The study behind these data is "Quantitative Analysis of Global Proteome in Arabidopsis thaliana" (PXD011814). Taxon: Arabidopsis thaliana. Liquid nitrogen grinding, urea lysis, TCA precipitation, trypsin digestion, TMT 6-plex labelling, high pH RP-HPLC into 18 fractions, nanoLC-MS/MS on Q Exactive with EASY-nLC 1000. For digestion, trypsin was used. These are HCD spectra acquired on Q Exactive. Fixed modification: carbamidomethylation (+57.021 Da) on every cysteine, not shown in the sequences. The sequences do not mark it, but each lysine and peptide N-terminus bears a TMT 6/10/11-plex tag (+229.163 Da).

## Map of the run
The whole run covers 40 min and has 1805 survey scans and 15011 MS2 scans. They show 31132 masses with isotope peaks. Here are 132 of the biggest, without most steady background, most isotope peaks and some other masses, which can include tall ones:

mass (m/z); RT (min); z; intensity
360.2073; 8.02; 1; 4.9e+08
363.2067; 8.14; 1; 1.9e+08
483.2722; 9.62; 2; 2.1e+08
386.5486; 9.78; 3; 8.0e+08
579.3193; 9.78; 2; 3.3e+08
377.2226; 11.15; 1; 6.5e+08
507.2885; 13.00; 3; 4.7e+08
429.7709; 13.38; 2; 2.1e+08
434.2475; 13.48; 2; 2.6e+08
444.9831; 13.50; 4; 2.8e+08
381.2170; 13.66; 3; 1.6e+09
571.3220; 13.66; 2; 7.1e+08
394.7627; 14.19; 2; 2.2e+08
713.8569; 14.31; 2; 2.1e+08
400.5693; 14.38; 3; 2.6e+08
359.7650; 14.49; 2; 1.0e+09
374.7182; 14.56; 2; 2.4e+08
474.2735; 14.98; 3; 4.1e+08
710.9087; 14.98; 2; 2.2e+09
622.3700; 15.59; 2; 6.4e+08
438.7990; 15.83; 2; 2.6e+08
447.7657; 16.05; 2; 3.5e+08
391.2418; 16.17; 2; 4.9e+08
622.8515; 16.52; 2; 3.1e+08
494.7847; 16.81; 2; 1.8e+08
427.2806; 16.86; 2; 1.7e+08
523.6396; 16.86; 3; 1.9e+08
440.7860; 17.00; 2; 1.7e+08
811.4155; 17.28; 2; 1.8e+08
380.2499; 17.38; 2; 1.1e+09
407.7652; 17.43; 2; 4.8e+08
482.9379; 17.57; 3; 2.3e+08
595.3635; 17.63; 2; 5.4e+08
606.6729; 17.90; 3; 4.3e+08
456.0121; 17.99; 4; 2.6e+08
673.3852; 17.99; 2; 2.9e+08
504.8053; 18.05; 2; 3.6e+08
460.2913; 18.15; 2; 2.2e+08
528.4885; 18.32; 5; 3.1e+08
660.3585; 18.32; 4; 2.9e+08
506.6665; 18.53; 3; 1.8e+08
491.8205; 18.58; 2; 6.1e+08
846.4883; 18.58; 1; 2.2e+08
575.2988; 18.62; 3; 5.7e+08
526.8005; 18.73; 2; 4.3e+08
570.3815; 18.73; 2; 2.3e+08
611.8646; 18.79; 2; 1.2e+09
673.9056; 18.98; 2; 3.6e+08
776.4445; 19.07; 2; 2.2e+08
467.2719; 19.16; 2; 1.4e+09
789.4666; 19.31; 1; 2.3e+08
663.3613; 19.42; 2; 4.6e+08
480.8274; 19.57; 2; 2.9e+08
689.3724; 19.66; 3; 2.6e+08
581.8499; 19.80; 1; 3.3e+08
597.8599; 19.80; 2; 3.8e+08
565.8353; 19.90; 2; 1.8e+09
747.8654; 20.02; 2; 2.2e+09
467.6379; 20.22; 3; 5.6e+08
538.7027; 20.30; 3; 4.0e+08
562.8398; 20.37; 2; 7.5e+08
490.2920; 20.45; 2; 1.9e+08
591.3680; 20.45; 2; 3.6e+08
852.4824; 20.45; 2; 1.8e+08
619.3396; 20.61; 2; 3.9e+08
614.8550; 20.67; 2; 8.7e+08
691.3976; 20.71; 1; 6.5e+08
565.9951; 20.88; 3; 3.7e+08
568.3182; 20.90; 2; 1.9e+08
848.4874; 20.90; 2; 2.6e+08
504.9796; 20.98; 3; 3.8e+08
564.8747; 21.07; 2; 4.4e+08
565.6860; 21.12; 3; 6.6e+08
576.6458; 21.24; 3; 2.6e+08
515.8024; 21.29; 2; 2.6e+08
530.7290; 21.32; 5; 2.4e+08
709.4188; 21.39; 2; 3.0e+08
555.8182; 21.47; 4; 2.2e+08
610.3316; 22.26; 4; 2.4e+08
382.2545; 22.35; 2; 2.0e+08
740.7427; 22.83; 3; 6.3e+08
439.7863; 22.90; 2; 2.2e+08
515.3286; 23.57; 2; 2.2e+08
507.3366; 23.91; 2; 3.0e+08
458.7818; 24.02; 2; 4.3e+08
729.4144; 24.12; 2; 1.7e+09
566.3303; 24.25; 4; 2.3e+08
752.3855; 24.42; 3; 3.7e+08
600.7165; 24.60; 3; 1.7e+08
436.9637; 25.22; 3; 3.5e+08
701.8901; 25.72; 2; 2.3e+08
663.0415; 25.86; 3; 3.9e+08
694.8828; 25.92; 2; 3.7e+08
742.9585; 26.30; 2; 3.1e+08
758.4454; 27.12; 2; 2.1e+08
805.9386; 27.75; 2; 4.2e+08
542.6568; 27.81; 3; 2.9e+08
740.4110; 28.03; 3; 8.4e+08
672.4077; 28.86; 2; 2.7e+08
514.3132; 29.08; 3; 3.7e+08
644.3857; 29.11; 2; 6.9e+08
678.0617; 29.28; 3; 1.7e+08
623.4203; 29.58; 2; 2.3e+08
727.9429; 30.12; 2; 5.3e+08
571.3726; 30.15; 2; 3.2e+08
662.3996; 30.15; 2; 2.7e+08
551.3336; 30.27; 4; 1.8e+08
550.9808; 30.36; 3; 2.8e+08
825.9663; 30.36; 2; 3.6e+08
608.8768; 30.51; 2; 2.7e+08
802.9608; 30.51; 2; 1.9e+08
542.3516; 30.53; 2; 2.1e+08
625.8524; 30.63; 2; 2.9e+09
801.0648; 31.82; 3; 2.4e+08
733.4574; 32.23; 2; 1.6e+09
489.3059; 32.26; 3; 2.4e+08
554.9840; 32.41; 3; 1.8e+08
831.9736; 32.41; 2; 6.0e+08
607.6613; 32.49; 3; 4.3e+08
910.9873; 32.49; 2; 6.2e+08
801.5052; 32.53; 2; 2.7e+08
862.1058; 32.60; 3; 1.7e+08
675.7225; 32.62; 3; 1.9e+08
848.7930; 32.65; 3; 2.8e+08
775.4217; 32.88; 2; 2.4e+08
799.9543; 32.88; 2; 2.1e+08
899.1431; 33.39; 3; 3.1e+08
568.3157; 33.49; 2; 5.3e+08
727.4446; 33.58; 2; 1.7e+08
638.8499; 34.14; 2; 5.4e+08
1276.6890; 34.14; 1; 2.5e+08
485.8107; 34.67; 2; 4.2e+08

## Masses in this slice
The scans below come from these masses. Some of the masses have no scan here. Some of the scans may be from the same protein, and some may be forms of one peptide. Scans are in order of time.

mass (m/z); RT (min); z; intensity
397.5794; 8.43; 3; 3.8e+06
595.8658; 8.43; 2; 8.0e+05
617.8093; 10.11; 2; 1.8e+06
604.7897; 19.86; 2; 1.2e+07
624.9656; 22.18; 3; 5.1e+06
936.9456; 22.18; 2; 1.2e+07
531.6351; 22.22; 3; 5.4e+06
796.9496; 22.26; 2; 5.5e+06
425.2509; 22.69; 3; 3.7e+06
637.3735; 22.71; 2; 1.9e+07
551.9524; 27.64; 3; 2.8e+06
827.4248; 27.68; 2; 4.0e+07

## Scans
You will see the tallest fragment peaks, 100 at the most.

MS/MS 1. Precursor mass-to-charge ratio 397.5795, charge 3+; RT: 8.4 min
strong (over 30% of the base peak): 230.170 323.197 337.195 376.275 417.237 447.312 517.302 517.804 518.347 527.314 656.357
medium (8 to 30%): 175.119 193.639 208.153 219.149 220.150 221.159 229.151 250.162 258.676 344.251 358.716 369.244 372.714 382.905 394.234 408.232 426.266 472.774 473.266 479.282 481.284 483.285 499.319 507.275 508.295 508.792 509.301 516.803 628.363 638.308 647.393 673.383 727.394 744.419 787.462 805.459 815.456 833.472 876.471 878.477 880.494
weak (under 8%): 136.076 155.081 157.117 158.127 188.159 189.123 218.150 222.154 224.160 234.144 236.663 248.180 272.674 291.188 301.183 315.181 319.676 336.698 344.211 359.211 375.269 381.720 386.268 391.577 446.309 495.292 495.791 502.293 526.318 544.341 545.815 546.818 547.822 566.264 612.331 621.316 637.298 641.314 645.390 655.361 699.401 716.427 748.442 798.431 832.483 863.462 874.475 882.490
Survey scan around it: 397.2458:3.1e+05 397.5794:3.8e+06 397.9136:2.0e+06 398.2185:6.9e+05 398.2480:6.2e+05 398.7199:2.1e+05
Candidate: RGTEAAK [99%]
Source protein: Photosystem II 5 kDa protein, chloroplastic (PSBT, Q39195)
Assignments: 447.312 y2, 376.275 y1, 656.357 b4-NH3, 230.170 whole tag, 527.314 b3-NH3, 337.195 b4^2, 518.347 y3, 727.394 b5-NH3, 673.383 b4, 787.462 a6, 426.266 b2-NH3, 372.714 b5^2, 744.419 b5, 815.456 b6, 647.393 y4, 193.639 b1^2, 408.232 b6^2, 805.459 y6, 798.431 b6-NH3, 645.390 a4, 272.674 b3^2, 716.427 a5, 386.268 b1, 544.341 b3, 391.577 precursor-H2O^3, 748.442 y5, 224.160 y2^2

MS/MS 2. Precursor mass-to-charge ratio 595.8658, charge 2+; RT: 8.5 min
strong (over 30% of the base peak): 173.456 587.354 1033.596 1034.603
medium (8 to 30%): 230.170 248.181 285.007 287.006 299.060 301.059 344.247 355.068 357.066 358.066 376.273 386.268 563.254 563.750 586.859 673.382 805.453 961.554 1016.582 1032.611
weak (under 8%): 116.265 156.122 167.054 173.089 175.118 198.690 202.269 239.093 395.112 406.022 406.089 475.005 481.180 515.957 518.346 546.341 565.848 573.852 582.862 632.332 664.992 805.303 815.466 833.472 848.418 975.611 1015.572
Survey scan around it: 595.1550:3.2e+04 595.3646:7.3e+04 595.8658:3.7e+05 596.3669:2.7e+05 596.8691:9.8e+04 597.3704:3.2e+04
Same neutral mass as scan 1, in a different charge state and at about the same time. Shared peaks include scan 1's b1, b4, b6, y1, y3 and y6.
Candidate: RGTEAAK [55%]
Source protein: Photosystem II 5 kDa protein, chloroplastic (PSBT, Q39195), if the peptide is right
Assignments: 587.354 precursor-NH3^2, 586.859 precursor-H2O^2, 230.170 whole tag, 805.453 y6, 386.268 b1, 673.382 b4, 376.273 y1, 518.346 y3, 815.466 b6

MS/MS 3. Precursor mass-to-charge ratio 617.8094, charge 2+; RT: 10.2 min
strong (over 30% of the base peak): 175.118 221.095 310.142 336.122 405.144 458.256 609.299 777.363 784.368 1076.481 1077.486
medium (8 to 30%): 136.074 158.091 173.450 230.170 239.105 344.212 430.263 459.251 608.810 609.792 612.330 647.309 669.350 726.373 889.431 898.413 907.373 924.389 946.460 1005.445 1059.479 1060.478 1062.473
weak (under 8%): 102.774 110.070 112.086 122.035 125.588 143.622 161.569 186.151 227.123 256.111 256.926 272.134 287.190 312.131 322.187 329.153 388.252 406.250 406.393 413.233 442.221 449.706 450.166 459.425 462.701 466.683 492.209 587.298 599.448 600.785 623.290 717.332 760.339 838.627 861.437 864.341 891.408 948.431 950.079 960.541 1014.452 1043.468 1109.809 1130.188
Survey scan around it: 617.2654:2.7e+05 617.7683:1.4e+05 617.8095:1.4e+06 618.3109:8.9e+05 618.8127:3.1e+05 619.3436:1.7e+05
Candidate: GGNPGGGYGNR [99%]
Source protein: Glycine-rich protein (At2g05540, A0A178VXA9)
Assignments: 458.256 b3, 777.363 y8, 609.299 precursor-NH3^2, 175.118 y1, 230.170 whole tag, 726.373 b7, 430.263 a3, 608.810 precursor-H2O^2, 889.431 b8, 136.074 immonium Y, 669.350 b6, 946.460 b9, 612.330 b5, 344.212 b2, 158.091 y1-NH3, 861.437 a8, 760.339 y8-NH3, 272.134 y2-NH3, 623.290 y6, 948.431 y10, 287.190 b1, 329.153 y3-NH3, 1043.468 b10-NH3, 891.408 y9, 112.086 immonium R-NH3

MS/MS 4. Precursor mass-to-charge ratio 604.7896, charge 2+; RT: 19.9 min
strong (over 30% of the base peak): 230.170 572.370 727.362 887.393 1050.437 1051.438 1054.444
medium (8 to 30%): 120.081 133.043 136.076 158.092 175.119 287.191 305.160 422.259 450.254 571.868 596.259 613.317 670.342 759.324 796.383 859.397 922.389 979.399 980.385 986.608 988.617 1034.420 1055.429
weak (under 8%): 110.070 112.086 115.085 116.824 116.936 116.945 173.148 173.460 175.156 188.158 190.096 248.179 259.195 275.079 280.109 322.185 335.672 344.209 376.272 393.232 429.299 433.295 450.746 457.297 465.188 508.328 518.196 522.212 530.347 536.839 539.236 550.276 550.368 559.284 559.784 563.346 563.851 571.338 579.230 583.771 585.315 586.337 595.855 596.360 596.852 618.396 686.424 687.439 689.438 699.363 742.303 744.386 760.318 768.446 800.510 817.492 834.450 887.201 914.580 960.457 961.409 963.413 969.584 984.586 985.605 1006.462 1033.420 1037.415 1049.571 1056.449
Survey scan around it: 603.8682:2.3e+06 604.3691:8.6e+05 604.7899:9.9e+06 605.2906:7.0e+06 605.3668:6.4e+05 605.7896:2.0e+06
Candidate: GYYGGCFR [99%]
Source protein: Glycine-rich protein (At2g05540, A0A178VXA9)
Assignments: 230.170 whole tag, 727.362 b5, 887.393 b6, 175.119 y1, 120.081 immonium F, 859.397 a6, 450.254 b2, 670.342 b4, 613.317 b3, 759.324 y6, 305.160 y2-NH3, 158.092 y1-NH3, 133.043 immonium C(cam), 422.259 a2, 596.259 y5, 287.191 b1, 136.076 immonium Y, 922.389 y7, 585.315 a3, 322.185 y2, 579.230 y5-NH3, 699.363 a5, 275.079 GGC internal, 465.188 y3-NH3, 539.236 y4, 742.303 y6-NH3, 522.212 y4-NH3, 112.086 immonium R-NH3, 259.195 a1

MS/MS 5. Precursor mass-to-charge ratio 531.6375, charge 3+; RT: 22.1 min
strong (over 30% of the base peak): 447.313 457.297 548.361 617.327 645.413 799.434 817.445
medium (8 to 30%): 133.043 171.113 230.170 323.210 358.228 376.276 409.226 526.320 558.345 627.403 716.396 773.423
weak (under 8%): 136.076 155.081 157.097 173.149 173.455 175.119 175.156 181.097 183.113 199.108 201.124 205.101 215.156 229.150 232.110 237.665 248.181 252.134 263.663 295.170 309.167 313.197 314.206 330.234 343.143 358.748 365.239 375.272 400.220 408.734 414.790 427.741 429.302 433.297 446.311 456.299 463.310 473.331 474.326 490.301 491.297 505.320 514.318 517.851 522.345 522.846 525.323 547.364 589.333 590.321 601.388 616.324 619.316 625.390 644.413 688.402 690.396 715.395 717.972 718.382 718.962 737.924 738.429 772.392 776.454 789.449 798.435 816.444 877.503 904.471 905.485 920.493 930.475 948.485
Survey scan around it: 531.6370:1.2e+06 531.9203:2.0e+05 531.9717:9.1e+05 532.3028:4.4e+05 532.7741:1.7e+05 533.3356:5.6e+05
Candidate: QVCVTMPTAK [90%]
Source protein: Photosystem II 5 kDa protein, chloroplastic (PSBT, Q39195)
Assignments: 645.413 y4, 617.327 b3, 817.445 b5, 548.361 y3, 447.313 y2, 799.434 b5-H2O, 457.297 b2, 716.396 b4, 376.276 y1, 323.210 y4^2, 230.170 whole tag, 358.228 b1, 133.043 immonium C(cam), 627.403 y4-H2O, 171.113 PT-CO internal, 688.402 a4, 948.485 b6, 776.454 y5, 199.108 PT internal, 589.333 a3, 789.449 a5, 429.302 a2, 930.475 b6-H2O, 183.113 VT-H2O internal, 920.493 a6, 330.234 a1, 201.124 VT internal, 181.097 PT-H2O internal, 877.503 y6, 314.206 y4-H2O^2

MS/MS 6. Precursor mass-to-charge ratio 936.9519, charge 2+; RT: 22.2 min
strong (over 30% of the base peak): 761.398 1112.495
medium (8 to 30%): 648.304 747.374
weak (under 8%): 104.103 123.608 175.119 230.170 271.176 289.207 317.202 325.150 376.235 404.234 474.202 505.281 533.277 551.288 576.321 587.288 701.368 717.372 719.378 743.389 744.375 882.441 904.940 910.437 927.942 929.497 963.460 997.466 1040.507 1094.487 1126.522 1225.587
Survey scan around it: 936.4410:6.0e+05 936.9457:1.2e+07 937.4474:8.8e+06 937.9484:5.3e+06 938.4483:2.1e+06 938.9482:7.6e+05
Candidate: SSEDVYSDPGSTMLR [90%]
Source protein: Probable glutamyl endopeptidase, chloroplastic (GEP, Q8VZF3)
Assignments: 761.398 y7, 1112.495 b8, 648.304 b4, 747.374 b5, 230.170 whole tag, 175.119 y1, 910.437 b6, 744.375 y7-NH3, 317.202 b1, 533.277 b3, 927.942 precursor-H2O^2, 1225.587 y11, 1094.487 b8-H2O, 743.389 y7-H2O, 997.466 b7, 404.234 b2, 1126.522 y10, 289.207 a1, 719.378 a5, 505.281 a3, 271.176 y2-NH3, 963.460 y9, 474.202 PGSTM internal, 882.441 a6, 587.288 PGSTML internal, 376.235 a2

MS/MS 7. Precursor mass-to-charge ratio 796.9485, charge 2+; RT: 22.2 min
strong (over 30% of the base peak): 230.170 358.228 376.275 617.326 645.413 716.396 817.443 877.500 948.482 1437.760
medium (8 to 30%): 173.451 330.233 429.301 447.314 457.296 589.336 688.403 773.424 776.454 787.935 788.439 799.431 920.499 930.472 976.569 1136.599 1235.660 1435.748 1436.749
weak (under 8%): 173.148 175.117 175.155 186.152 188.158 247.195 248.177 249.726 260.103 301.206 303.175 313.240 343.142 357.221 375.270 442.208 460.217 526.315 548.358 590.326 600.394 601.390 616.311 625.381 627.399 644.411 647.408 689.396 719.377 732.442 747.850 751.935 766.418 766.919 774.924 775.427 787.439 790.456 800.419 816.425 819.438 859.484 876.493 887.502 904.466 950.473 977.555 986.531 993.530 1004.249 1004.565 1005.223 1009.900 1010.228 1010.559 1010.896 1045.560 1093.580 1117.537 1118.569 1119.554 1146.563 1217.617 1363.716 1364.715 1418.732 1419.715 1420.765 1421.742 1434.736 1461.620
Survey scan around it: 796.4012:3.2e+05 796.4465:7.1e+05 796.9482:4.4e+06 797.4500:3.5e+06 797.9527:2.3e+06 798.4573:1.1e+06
The same neutral mass as scan 5, in a different charge state and at about the same time. Shared peaks include scan 5's b5, b6, y1, y2, y3, y4, y5 and y6.
Candidate: QVCVTMPTAK [99%]
Source protein: Photosystem II 5 kDa protein, chloroplastic (PSBT, Q39195)
Assignments: 645.413 y4, 230.170 whole tag, 358.228 b1, 817.443 b5, 877.500 y6, 617.326 b3, 948.482 b6, 376.275 y1, 716.396 b4, 457.296 b2, 1136.599 y8, 776.454 y5, 330.233 a1, 1235.660 y9, 447.314 y2, 788.439 precursor-NH3^2, 930.472 b6-H2O, 976.569 y7, 688.403 a4, 429.301 a2, 799.431 b5-H2O, 589.336 a3, 787.935 precursor-H2O^2, 1217.617 b9, 548.358 y3, 627.399 y4-H2O, 800.419 b5-NH3, 859.484 y6-H2O

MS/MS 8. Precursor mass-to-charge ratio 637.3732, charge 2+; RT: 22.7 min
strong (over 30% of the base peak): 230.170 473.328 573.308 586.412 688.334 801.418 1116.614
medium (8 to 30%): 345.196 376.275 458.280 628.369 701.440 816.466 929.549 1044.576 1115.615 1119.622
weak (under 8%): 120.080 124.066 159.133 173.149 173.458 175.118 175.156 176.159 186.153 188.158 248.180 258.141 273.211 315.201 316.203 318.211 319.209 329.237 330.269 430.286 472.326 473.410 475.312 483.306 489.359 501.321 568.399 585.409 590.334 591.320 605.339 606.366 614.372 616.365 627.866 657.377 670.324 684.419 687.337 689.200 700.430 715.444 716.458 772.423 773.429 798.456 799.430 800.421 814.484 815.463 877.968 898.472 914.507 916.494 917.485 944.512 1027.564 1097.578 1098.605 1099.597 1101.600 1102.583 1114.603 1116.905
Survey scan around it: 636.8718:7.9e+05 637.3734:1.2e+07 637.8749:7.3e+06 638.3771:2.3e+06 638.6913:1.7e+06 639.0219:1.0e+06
Candidate: DIDDLPK [99%]
Source protein: Acetate/butyrate--CoA ligase AAE7, peroxisomal (AAE7, Q8VZF1)
Assignments: 688.334 b4, 473.328 y2, 586.412 y3, 801.418 b5, 230.170 whole tag, 573.308 b3, 345.196 b1, 701.440 y4, 376.275 y1, 816.466 y5, 929.549 y6, 628.369 precursor-H2O^2, 458.280 b2, 430.286 a2, 773.429 a5, 898.472 b6, 568.399 y3-H2O, 670.324 b4-H2O, 684.419 y4-NH3, 798.456 y5-H2O

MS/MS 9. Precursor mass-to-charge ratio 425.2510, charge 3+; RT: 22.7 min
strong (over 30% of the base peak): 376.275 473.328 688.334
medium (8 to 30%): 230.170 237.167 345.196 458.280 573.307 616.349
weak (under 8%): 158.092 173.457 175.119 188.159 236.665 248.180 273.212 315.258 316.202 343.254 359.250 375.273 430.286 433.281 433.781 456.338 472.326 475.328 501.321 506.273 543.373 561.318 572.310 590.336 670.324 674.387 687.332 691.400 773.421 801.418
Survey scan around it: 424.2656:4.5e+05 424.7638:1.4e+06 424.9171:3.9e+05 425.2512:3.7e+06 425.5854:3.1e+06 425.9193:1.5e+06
The same neutral mass as scan 8, at another charge and at about the same time. Shared peaks include that scan's b1, b2, b3, b4, b5, y1 and y2.
Candidate: DIDDLPK [99%]
Source protein: Acetate/butyrate--CoA ligase AAE7, peroxisomal (AAE7, Q8VZF1)
Assignments: 688.334 b4, 473.328 y2, 376.275 y1, 573.307 b3, 237.167 y2^2, 230.170 whole tag, 345.196 b1, 458.280 b2, 430.286 a2, 801.418 b5, 773.421 a5, 670.324 b4-H2O, 359.250 y1-NH3

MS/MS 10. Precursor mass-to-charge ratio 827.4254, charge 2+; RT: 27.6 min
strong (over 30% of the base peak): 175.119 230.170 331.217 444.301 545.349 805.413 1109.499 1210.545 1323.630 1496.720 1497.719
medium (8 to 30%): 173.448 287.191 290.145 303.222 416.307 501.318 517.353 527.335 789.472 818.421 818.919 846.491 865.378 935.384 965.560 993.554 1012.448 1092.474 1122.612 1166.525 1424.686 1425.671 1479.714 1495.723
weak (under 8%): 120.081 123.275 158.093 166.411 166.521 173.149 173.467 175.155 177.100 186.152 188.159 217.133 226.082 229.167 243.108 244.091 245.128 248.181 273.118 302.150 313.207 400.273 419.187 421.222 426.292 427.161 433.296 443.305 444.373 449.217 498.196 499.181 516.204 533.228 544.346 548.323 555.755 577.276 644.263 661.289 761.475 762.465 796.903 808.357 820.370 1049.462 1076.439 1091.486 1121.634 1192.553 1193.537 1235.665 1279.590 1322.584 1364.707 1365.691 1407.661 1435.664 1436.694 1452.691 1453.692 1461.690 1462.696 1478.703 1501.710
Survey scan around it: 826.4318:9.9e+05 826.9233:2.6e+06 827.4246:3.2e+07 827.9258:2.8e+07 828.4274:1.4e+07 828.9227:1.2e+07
Candidate: TLTPFGFQNEDR [99%]
Source protein: Probable glutamyl endopeptidase, chloroplastic (GEP, Q8VZF3)
Assignments: 1109.499 y9, 545.349 b3, 175.119 y1, 331.217 b1, 444.301 b2, 230.170 whole tag, 1323.630 y11, 1210.545 y10, 846.491 b6, 818.919 precursor-H2O^2 isotope, 290.145 y2, 818.421 precursor-H2O^2, 303.222 a1, 789.472 b5, 517.353 a3, 416.307 a2, 993.554 b7, 865.378 y7, 1012.448 y8, 1092.474 y9-NH3, 527.335 b3-H2O, 965.560 a7, 761.475 a5, 158.093 y1-NH3, 516.204 y4-NH3, 533.228 y4, 120.081 immonium F, 273.118 y2-NH3, 426.292 b2-H2O, 661.289 y5, 1364.707 b10, 302.150 PFG internal, 1462.696 b11-NH3, 577.276 PFGFQ internal, 644.263 y5-NH3, 217.133 PF-CO internal, 1235.665 b9, 808.357 y6, 226.082 NE-H2O internal, 244.091 NE internal, 419.187 y3, 243.108 QN internal, 1091.486 y9-H2O, 449.217 PFGF internal, 245.128 PF internal

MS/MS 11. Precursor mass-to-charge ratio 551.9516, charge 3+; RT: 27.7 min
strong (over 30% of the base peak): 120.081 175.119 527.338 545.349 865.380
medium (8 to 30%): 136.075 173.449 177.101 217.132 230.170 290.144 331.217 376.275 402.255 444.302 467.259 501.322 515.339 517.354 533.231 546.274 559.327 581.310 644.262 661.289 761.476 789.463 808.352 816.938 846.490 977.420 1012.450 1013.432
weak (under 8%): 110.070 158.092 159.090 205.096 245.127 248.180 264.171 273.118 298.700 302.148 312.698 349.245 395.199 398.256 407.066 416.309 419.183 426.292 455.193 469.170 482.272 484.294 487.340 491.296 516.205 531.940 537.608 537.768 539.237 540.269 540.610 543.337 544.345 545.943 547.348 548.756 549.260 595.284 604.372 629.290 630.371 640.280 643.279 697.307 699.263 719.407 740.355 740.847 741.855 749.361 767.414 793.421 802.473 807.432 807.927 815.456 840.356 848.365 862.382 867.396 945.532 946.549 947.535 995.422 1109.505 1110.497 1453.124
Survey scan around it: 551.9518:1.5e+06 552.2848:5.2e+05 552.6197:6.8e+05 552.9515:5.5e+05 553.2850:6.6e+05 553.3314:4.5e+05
Same neutral mass as scan 10, in a different charge state and at about the same time. Shared peaks include that scan's y2, y3, y4, y5, y6, y7, y8 and y9.
Candidate: TLTPFGFQNEDR [99%]
Source protein: Probable glutamyl endopeptidase, chloroplastic (GEP, Q8VZF3)
Assignments: 545.349 b3, 120.081 immonium F, 865.380 y7, 527.338 b3-H2O, 175.119 y1, 533.231 y4, 846.490 b6, 444.302 b2, 661.289 y5, 230.170 whole tag, 331.217 b1, 644.262 y5-NH3, 1012.450 y8, 808.352 y6, 546.274 precursor-NH3^3, 177.101 FG-CO internal, 761.476 a5, 217.132 PF-CO internal, 290.144 y2, 789.463 b5, 517.354 a3, 643.279 y5-H2O, 516.205 y4-NH3, 245.127 PF internal, 419.183 y3, 205.096 FG internal, 302.148 PFG internal, 416.309 a2, 995.422 y8-NH3, 273.118 y2-NH3, 1109.505 y9, 158.092 y1-NH3, 426.292 b2-H2O, 545.943 precursor-H2O^3

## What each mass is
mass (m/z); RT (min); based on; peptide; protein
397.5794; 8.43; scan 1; RGTEAAK; PSBT
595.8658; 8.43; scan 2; RGTEAAK (uncertain); PSBT, if the peptide is right
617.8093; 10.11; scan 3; GGNPGGGYGNR; Glycine-rich protein (A0A178VXA9)
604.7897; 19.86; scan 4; GYYGGCFR; Glycine-rich protein (A0A178VXA9)
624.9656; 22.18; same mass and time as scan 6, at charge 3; SSEDVYSDPGSTMLR; GEP
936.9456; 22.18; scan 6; SSEDVYSDPGSTMLR; GEP
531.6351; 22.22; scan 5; QVCVTMPTAK; PSBT
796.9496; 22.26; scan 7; QVCVTMPTAK; PSBT
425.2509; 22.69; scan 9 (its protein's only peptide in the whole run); DIDDLPK; AAE7 (rests on one peptide)
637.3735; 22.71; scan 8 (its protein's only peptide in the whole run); DIDDLPK; AAE7 (rests on one peptide)
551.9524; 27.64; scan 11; TLTPFGFQNEDR; GEP
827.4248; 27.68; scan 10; TLTPFGFQNEDR; GEP

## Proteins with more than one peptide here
- Scans 1, 5 and 7: 2 peptides of Photosystem II 5 kDa protein, chloroplastic (PSBT, Q39195). These scans cover residues 79-85 and 90-99 of its 103 residues. Scan 2 may belong here too.
- Scans 3 and 4: 2 peptides of Glycine-rich protein (At2g05540, A0A178VXA9). These scans cover residues 64-74 and 108-115 of its 135 residues.
- Scans 6, 10 and 11: 2 peptides of Probable glutamyl endopeptidase, chloroplastic (GEP, Q8VZF3). These scans cover residues 515-529 and 810-821 of its 960 residues.